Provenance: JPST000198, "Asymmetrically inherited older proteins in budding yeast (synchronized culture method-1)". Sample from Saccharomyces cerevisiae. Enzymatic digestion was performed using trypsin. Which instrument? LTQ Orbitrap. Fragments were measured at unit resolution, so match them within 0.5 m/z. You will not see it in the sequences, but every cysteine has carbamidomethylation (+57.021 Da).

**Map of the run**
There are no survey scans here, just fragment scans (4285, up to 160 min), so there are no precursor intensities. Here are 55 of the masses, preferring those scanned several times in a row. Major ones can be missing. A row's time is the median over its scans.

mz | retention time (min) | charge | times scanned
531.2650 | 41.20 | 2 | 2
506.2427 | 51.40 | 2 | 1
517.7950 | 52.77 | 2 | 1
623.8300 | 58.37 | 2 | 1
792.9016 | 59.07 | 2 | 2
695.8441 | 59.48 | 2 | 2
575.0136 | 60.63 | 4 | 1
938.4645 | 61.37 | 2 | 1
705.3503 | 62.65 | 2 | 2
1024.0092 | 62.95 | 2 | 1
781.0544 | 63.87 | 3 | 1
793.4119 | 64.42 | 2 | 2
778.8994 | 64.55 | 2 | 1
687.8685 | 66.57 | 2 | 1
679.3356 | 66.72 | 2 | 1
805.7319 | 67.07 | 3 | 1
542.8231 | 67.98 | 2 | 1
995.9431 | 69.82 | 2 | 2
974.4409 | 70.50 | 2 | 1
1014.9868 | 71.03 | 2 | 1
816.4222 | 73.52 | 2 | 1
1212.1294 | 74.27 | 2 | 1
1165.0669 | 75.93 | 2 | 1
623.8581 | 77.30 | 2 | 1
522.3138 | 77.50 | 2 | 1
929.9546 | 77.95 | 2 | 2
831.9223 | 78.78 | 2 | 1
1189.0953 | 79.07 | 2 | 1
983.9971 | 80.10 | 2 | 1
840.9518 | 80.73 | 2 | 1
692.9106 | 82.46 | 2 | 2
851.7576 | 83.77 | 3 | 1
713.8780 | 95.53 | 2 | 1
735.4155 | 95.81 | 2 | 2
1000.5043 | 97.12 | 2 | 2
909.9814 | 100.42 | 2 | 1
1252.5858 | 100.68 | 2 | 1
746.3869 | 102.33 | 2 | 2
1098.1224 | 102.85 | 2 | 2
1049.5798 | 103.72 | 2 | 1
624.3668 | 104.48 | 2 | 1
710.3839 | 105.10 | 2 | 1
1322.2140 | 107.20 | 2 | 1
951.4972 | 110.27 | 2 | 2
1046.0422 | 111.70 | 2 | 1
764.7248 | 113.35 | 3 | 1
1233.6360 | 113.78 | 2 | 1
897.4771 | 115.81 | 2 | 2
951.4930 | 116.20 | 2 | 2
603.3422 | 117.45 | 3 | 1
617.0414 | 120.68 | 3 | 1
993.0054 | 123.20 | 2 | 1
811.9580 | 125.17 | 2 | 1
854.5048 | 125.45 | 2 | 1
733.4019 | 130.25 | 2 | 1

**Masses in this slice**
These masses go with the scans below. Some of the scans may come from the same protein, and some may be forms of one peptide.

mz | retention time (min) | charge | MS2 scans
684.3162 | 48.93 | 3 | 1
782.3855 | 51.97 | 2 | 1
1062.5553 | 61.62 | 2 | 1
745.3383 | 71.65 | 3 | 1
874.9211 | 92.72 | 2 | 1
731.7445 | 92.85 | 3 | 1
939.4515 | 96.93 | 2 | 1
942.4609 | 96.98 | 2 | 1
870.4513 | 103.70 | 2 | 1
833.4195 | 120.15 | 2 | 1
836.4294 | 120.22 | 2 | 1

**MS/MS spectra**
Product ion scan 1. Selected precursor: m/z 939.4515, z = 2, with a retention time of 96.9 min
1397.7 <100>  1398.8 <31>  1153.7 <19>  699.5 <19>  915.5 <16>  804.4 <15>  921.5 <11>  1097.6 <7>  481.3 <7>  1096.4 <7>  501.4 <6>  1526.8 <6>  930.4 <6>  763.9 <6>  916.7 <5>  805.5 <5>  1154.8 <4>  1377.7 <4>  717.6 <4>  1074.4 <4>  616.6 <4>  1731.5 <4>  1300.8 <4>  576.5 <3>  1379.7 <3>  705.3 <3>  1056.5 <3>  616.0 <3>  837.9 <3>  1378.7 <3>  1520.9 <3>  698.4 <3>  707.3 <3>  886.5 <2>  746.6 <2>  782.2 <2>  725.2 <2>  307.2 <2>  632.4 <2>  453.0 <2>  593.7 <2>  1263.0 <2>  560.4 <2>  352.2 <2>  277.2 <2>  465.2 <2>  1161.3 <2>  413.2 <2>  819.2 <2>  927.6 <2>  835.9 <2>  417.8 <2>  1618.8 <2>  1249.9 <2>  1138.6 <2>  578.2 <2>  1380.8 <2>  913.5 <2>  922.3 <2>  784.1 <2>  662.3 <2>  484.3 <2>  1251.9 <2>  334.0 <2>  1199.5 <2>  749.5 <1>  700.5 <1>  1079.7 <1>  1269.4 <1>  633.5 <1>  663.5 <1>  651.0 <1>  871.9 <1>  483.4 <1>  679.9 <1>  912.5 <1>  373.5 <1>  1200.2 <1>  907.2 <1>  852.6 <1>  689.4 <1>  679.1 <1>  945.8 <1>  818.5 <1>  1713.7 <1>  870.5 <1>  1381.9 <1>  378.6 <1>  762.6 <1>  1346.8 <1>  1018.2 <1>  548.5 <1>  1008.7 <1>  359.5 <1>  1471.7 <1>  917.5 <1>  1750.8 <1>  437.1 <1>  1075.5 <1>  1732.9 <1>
Leading candidate: FGFEPFGYESTDQILK
Match confidence: 99%
Source protein: NAD(P)H-hydrate epimerase (NNR1, P40165)
Ions assigned:
ion	m/z
b3	352.2
b4	481.3
y4	501.4
b5-H2O	560.4
y5	616.6
y6-H2O or y12++	699.5
b6-H2O	707.3
y6	717.6
b6	725.2
y13++	763.9
b7	782.2
y7	804.4
y7 isotope	805.5
y8-H2O	915.5
y8-H2O isotope	916.7
b9-H2O	1056.5
b9	1074.4
b9 isotope	1075.5
y9	1096.4
y10	1153.7
y10 isotope	1154.8
y11	1300.8
b12	1377.7
b12 isotope	1378.7
y12-H2O	1379.7
y12	1397.7
y12 isotope	1398.8
y13	1526.8

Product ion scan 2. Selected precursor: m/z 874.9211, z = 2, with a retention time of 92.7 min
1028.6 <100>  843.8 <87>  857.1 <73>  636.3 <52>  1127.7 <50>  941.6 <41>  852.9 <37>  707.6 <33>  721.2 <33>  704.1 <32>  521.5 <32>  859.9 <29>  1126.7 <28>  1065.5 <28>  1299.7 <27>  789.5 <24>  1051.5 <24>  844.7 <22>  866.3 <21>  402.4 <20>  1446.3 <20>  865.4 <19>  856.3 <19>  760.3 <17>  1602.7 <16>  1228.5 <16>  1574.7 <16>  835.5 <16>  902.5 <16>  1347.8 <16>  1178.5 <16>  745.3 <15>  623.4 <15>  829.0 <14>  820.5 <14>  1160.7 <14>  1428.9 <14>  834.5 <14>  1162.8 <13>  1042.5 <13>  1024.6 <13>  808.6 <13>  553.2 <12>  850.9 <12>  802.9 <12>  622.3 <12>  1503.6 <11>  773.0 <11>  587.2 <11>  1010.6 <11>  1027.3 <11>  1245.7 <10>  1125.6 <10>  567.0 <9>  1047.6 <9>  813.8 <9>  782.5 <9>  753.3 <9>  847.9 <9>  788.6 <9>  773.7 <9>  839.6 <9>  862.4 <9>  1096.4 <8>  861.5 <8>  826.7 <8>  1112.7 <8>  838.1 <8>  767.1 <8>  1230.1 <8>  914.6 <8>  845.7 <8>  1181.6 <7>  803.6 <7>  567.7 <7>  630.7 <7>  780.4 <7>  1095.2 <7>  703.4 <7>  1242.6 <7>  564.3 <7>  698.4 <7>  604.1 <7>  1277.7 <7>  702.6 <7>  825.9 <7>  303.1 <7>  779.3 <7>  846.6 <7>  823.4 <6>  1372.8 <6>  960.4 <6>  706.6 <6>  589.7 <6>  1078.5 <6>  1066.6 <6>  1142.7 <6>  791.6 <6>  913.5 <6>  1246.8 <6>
Leading candidate: GFNMGDVSAYADLVQR(+6.02)
Match confidence: 99%
Source protein: S-adenosyl-L-methionine-dependent tRNA 4-demethylwyosine synthase (TYW1, Q08960)
Ions assigned:
ion	m/z
y4	521.5
y10++	564.3
b6-H2O	604.1
b6	622.3
y5	636.3
b7-H2O	703.4
y6	707.6
b7	721.2
y14++	773.0
a8	780.4
b9-H2O	861.5
b9-NH3	862.4
y8	941.6
y9-H2O	1010.6
b10-H2O	1024.6
y9	1028.6
b10	1042.5
b11-NH3	1096.4
y10	1127.7
b12	1228.5
y11	1242.6
y12	1299.7

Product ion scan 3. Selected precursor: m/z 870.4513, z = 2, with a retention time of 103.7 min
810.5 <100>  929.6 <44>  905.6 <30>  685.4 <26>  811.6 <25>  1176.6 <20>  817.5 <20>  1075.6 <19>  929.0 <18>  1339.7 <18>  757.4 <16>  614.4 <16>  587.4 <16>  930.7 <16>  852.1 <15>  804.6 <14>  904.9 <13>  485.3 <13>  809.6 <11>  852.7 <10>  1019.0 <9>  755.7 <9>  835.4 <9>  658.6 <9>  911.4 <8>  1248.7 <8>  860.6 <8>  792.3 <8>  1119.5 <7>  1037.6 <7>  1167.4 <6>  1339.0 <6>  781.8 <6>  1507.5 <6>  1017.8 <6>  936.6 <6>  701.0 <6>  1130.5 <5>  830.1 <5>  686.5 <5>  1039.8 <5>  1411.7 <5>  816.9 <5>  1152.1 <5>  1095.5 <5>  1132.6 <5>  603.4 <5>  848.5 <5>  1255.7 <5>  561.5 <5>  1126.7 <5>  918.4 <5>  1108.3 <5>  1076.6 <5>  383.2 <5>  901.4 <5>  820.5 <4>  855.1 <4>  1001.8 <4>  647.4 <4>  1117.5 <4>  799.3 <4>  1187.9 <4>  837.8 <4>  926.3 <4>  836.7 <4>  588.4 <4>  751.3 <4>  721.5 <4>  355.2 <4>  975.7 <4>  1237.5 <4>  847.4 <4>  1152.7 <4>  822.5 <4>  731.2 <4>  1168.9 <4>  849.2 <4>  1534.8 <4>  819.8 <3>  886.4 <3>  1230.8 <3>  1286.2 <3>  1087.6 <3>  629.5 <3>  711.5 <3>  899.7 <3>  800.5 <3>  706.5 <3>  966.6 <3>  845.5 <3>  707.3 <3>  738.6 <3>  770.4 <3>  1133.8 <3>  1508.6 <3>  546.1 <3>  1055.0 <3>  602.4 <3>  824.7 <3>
Leading candidate: EASIYTGITLAEYFR(+6.02)
Match confidence: 99%
Source protein: V-type proton ATPase catalytic subunit A (VMA1, P17255)
Ions assigned:
ion	m/z
b4-H2O	383.2
y4-H2O	602.4
b6-H2O	647.4
y6	804.6
b8-H2O	817.5
b8	835.4
y7	905.6
b9-H2O	918.4
b9	936.6
y9	1075.6
y9 isotope	1076.6
y10	1176.6
y11	1339.7

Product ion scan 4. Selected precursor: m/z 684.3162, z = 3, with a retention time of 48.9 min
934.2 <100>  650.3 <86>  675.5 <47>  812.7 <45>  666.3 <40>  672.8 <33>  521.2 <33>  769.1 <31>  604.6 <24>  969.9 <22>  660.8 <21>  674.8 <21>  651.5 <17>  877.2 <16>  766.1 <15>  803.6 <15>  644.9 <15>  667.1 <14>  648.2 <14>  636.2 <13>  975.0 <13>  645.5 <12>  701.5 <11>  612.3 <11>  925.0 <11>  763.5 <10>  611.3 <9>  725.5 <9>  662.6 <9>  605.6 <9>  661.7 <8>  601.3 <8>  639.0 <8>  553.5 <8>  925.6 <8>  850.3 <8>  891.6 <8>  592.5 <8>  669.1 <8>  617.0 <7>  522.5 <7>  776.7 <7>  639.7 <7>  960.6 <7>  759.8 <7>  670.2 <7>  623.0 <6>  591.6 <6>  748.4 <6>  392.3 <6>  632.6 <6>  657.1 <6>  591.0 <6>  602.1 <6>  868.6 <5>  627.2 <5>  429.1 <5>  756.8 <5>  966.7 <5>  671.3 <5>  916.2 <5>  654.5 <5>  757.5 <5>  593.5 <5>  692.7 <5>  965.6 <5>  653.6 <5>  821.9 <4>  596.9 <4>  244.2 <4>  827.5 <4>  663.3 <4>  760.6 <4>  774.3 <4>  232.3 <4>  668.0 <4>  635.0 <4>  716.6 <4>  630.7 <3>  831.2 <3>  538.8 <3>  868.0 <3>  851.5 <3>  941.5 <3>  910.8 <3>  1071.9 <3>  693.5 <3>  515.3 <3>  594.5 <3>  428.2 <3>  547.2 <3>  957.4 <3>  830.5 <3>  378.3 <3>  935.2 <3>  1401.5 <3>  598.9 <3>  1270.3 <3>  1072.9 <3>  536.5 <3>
Leading candidate: LANESSELNKDSIEECGR
Match confidence: 99%
Source protein: Cop9 signalosome complex subunit 12 (CSN12, P47130)
Ions assigned:
ion	m/z
y3	392.3
b4	428.2
b5	515.3
y4	521.2
y9++	547.2
b11++	601.3
y10++	604.6
b12-H2O++ or b12-NH3++	636.2
b12++	644.9
y5	650.3
y11++	660.8
b13++	701.5
y12++	725.5
y6	763.5
b14++	766.1
y13++	769.1
y14-H2O++	803.6
y14++	812.7
b15++	830.5
y7	850.3
y7 isotope	851.5
y15++	877.2
y16-H2O++	925.0
y16++	934.2
y17++	969.9

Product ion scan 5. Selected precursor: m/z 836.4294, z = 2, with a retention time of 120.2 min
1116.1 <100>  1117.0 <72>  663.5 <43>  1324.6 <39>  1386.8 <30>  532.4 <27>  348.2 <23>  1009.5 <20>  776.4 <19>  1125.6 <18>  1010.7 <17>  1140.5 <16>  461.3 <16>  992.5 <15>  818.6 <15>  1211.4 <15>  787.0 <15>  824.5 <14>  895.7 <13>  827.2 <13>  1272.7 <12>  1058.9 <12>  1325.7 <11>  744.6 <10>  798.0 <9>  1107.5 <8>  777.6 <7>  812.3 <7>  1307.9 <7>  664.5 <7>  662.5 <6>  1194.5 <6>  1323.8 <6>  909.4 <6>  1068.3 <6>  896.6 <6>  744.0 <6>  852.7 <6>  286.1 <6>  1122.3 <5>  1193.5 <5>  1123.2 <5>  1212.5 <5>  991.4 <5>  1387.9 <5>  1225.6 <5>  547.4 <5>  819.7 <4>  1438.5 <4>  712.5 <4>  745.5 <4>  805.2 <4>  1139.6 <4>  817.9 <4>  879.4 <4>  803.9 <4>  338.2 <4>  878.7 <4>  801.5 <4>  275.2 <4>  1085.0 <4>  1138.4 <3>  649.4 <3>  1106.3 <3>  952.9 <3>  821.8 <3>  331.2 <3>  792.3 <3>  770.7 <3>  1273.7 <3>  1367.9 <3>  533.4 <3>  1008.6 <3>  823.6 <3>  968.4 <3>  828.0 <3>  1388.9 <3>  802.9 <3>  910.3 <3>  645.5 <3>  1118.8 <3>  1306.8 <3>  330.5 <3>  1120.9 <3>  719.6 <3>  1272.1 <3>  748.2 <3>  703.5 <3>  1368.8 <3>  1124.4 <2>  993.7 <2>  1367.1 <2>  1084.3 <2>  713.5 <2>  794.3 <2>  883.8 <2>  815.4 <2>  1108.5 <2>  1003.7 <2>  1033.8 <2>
Leading candidate: VWNFDDLIMAINSK(+6.02)
Match confidence: 99%
Source protein: Cell division control protein 24 (CDC24, P11433)
Ions assigned:
ion	m/z
b2	286.1
b4	547.4
b5	662.5
y13++	787.0
y8-NH3	878.7
y8	895.7
y8 isotope	896.6
y10	1125.6
y11	1272.7
y11 isotope	1273.7
y12	1386.8
y12 isotope	1387.9

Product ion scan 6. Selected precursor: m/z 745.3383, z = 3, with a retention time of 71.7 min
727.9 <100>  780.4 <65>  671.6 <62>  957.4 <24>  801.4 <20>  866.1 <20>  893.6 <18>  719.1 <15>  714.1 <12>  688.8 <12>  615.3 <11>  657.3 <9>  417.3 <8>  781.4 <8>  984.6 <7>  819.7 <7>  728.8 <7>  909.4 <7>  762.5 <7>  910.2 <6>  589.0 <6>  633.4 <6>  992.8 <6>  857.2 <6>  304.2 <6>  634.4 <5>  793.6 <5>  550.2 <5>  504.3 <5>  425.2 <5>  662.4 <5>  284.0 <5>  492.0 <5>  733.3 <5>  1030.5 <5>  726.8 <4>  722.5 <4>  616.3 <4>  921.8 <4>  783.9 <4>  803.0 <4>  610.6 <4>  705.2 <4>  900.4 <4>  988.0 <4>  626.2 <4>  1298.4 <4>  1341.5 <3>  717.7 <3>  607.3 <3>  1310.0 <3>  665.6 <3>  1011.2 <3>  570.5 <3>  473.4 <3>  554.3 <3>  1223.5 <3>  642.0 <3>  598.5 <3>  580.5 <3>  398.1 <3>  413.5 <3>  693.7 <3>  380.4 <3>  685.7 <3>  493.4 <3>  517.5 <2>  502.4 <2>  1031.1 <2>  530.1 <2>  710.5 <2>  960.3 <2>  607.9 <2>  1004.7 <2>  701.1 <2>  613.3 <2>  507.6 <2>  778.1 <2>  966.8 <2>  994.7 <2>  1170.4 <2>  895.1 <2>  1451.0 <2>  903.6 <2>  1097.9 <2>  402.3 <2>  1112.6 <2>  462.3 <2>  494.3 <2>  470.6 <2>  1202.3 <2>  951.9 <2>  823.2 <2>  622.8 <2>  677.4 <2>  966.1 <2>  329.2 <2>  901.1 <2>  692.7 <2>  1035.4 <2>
Leading candidate: LHETHDDYSDQIFESLER
Match confidence: 99%
Source protein: Phosphomevalonate kinase (ERG8, P24521)
Ions assigned:
ion	m/z
y2	304.2
y3	417.3
y4	504.3
b10++	607.3
y5-H2O	615.3
y5	633.4
b11++	671.6
b12-H2O++	719.1
b12++	727.9
b6	733.3
y6	780.4
y6 isotope	781.4
b13++	801.4
b14++	866.1
y7	893.6
b15++	909.4
b16-H2O++ or b16-NH3++	957.4
b17++	1030.5
b11	1341.5

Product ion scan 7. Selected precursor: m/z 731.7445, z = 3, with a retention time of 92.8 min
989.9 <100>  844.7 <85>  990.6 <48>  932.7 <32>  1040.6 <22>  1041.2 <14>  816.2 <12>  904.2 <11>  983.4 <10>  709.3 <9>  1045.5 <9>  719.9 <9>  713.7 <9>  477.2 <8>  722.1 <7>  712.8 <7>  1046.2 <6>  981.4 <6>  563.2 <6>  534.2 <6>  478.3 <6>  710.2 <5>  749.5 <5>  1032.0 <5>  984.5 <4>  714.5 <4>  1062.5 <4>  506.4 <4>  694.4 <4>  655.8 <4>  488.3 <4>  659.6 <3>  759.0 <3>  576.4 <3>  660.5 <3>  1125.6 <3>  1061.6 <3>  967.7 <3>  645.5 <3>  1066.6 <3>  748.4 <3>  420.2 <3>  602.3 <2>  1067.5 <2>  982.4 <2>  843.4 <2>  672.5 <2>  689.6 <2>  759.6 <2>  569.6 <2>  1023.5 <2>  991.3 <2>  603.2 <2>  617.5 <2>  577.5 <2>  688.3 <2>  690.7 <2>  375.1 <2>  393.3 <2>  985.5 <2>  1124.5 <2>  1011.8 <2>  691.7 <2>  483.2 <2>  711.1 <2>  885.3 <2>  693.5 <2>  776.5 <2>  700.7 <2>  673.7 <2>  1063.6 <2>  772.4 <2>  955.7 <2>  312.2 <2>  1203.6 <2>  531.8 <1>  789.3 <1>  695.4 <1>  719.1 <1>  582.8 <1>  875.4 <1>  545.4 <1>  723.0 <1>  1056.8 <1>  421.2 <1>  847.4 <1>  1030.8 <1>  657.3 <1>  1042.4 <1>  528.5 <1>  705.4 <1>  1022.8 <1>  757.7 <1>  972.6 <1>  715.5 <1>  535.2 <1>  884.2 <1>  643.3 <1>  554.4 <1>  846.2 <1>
Leading candidate: no confident match

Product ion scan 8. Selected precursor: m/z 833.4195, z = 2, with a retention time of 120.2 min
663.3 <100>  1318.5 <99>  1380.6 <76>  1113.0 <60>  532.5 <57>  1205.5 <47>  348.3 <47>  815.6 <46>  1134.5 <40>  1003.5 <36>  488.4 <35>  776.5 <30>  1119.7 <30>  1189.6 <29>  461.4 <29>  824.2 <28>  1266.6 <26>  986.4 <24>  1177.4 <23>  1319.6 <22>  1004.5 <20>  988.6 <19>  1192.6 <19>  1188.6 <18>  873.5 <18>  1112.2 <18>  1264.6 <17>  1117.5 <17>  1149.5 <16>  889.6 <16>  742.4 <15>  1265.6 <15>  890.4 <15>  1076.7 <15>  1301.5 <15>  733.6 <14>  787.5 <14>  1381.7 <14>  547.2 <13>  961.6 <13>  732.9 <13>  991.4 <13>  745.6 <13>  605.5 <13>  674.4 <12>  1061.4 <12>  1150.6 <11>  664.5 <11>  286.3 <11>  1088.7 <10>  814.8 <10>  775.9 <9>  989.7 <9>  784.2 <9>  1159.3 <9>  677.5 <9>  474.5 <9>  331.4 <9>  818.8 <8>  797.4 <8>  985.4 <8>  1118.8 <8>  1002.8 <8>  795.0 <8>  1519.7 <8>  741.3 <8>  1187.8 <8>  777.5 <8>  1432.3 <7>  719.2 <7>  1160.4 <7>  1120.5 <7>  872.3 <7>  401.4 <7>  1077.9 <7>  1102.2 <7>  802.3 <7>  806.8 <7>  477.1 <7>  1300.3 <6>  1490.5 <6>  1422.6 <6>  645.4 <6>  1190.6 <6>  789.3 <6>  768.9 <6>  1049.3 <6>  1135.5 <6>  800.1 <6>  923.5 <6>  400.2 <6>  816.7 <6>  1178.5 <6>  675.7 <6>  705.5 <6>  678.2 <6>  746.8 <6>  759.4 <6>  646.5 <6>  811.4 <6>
Against scan 5, this peptide measures about 6.02 Da lighter. Recurring here: that scan's b2 and b4. Shifted by that mass, divided by the ion's charge: scan 5's y8 to 889.6, y10 to 1119.7, y11 to 1266.6, y12 to 1380.6, y13++ to 784.2.
Leading candidate: VWNFDDLIMAINSK
Match confidence: 99%
Source protein: Cell division control protein 24 (CDC24, P11433)
Ions assigned:
ion	m/z
b2	286.3
y3	348.3
b3	400.2
y4	461.4
y5	532.5
b4	547.2
y6	663.3
y7	776.5
y7 isotope	777.5
y13++	784.2
precursor-H2O++	824.2
b7-NH3	873.5
y8	889.6
b8-H2O	985.4
b8-NH3 or y9-H2O	986.4
b8	1003.5
b9-NH3	1117.5
y10	1119.7
y10 isotope	1120.5
b9	1134.5
b9 isotope	1135.5
b10-NH3	1188.6
b10	1205.5
y11	1266.6
b11	1318.5
b11 isotope	1319.6
y12	1380.6
y12 isotope	1381.7
b13	1519.7

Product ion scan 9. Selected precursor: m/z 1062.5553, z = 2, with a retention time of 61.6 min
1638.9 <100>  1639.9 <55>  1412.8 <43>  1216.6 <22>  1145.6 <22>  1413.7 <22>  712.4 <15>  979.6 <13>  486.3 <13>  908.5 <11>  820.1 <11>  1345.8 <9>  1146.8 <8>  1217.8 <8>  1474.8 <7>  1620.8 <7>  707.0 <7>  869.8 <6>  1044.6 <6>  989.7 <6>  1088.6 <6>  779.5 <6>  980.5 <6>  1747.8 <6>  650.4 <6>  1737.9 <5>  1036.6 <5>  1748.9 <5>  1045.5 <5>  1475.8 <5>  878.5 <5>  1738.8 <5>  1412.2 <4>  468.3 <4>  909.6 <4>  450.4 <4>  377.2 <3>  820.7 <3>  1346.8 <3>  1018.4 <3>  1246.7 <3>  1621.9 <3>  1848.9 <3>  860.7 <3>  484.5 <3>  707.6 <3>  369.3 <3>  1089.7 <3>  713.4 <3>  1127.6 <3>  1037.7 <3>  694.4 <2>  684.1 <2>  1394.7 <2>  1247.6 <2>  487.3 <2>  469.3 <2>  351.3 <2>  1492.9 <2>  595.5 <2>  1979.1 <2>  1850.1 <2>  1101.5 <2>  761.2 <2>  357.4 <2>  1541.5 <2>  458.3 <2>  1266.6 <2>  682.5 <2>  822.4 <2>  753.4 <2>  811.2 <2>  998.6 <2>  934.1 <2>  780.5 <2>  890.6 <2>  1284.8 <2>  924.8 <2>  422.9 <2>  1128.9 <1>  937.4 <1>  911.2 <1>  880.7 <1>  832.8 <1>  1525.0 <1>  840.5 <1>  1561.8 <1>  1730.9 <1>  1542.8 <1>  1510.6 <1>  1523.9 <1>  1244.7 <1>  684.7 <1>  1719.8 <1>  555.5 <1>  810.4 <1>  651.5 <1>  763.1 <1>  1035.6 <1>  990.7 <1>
Leading candidate: KEEVPEPVAGPIVESSVTEK
Match confidence: 99%
Source protein: Cruciform DNA-recognizing protein 1 (CRP1, P38845)
Ions assigned:
ion	m/z
b3-H2O	369.3
y3	377.2
b4-H2O	468.3
b4	486.3
b4 isotope	487.3
y6	650.4
y6 isotope	651.5
b6-H2O	694.4
y14++	707.0
b6	712.4
b6 isotope	713.4
y7	779.5
y7 isotope	780.5
y16++	820.1
y8	878.5
b8	908.5
b8 isotope	909.6
b9	979.6
b9 isotope	980.5
b10	1036.6
b10 isotope	1037.7
y10	1088.6
y10 isotope	1089.7
y11-H2O	1127.6
y11	1145.6
y11 isotope	1146.8
y12	1216.6
y12 isotope	1217.8
b12	1246.7
b12 isotope	1247.6
b13	1345.8
b13 isotope	1346.8
y14-H2O	1394.7
y14	1412.8
y14 isotope	1413.7
b14	1474.8
b14 isotope	1475.8
y16	1638.9
y16 isotope	1639.9
y17	1737.9
y17 isotope	1738.8
b17	1747.8
b17 isotope	1748.9
y19-NH3	1979.1

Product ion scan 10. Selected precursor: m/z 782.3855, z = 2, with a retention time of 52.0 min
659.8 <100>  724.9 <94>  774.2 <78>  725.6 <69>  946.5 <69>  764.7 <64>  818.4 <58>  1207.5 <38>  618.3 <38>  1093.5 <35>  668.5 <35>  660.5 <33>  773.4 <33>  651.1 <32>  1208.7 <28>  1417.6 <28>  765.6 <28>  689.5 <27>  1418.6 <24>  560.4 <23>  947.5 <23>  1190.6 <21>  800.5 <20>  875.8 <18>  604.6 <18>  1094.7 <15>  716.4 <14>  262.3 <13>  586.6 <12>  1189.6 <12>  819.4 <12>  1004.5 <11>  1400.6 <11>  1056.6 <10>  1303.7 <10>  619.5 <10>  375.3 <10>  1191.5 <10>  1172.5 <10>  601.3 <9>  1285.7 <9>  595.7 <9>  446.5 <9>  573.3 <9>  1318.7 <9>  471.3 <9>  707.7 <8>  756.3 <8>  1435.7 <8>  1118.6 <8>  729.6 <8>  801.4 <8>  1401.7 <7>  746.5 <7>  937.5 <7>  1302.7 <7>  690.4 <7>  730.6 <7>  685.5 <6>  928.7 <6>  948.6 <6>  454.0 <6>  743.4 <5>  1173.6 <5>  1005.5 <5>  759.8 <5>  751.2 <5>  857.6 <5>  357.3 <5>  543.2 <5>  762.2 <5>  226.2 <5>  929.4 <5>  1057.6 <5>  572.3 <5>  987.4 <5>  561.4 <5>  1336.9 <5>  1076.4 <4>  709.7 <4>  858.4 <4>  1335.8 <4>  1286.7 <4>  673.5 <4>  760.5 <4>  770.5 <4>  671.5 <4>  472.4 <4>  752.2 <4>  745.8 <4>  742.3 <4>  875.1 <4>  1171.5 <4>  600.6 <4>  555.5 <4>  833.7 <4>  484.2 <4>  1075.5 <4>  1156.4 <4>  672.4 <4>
Leading candidate: DIQNFKEENALDK
Match confidence: 99%
Source protein: Inositol-3-phosphate synthase (INO1, P11986)
Ions assigned:
ion	m/z
y2	262.3
y3	375.3
y4	446.5
b4	471.3
y5-NH3	543.2
y5	560.4
y5 isotope	561.4
b5-NH3	601.3
y10++	604.6
b5	618.3
b5 isotope	619.5
y11++	668.5
y6-H2O	671.5
y6	689.5
y6 isotope	690.4
y12++	724.9
b6	746.5
precursor-H2O++	773.4
y7-H2O	800.5
y7	818.4
y7 isotope	819.4
b7-H2O	857.6
y8-H2O	928.7
y8	946.5
y8 isotope	947.5
b8-NH3	987.4
b8	1004.5
b8 isotope	1005.5
y9-H2O	1075.5
y9	1093.5
y9 isotope	1094.7
b9	1118.6
b10-H2O	1171.5
b10-NH3	1172.5
b10-NH3 isotope	1173.6
b10	1189.6
y10-NH3	1190.6
y10-NH3 isotope	1191.5
y10	1207.5
y10 isotope	1208.7
b11-NH3	1285.7
b11-NH3 isotope	1286.7
b11	1302.7
y11-NH3	1318.7
y11	1335.8
b12-NH3	1400.6
b12-NH3 isotope	1401.7
b12	1417.6
b12 isotope	1418.6

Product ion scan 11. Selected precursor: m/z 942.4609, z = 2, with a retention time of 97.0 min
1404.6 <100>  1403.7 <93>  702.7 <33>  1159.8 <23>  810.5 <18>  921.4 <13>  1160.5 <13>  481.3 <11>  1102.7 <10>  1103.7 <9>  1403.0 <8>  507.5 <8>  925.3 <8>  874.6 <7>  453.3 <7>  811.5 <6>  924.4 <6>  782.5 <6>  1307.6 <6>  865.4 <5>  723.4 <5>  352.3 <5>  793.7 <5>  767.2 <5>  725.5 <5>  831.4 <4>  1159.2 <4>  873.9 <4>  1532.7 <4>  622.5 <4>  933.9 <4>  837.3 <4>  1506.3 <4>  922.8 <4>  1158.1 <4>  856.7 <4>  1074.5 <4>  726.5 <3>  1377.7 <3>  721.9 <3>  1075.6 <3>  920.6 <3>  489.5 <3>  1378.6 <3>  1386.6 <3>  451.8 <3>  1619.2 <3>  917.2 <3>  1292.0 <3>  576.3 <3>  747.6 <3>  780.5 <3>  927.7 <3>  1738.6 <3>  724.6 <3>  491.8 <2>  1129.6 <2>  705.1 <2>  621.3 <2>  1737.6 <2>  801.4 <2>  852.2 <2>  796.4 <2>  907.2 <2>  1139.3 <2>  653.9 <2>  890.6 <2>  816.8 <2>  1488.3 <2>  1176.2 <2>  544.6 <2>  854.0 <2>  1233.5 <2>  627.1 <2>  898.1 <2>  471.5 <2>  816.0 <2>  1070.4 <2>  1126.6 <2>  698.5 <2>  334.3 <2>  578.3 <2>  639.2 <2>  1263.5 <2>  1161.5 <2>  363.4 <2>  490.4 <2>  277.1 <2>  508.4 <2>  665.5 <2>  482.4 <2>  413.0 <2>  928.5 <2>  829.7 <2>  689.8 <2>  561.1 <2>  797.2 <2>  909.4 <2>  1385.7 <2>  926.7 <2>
Compared with scan 1, this peptide measures about 6.02 Da heavier. Recurring here: that scan's b3, b4, b6, b7, b9 and b12. Shifted by that mass: scan 1's y4 to 507.5, y5 to 622.5, y6 to 723.4, y7 to 810.5, y9 to 1102.7.
Leading candidate: FGFEPFGYESTDQILK(+6.02)
Match confidence: 99%
Source protein: NAD(P)H-hydrate epimerase (NNR1, P40165)
Ions assigned:
ion	m/z
b3	352.3
a4	453.3
b4	481.3
b4 isotope	482.4
y4-H2O	489.5
y4	507.5
y4 isotope	508.4
y5	622.5
y12++	702.7
y6	723.4
b6	725.5
y13++	767.2
b7	782.5
y7-NH3	793.7
y7	810.5
y7 isotope	811.5
y8-H2O	921.4
b9	1074.5
b9 isotope	1075.6
y9	1102.7
y9 isotope	1103.7
y10	1159.8
b12	1377.7
b12 isotope	1378.6
y12	1403.7

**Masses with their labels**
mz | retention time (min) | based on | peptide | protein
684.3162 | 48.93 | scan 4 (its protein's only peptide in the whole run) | LANESSELNKDSIEECGR | CSN12 (rests on one peptide)
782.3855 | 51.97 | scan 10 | DIQNFKEENALDK | INO1
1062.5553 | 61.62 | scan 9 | KEEVPEPVAGPIVESSVTEK | CRP1
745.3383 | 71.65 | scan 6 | LHETHDDYSDQIFESLER | ERG8
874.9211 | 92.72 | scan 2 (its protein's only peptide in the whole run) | GFNMGDVSAYADLVQR(+6.02) | TYW1 (rests on one peptide)
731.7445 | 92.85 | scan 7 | unassigned | -
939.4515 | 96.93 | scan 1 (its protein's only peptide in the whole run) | FGFEPFGYESTDQILK | NNR1 (rests on one peptide)
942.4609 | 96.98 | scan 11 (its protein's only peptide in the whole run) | FGFEPFGYESTDQILK(+6.02) | NNR1 (rests on one peptide)
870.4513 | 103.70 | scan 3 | EASIYTGITLAEYFR(+6.02) | VMA1
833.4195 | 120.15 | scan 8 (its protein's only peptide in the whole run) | VWNFDDLIMAINSK | CDC24 (rests on one peptide)
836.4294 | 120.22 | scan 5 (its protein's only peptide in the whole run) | VWNFDDLIMAINSK(+6.02) | CDC24 (rests on one peptide)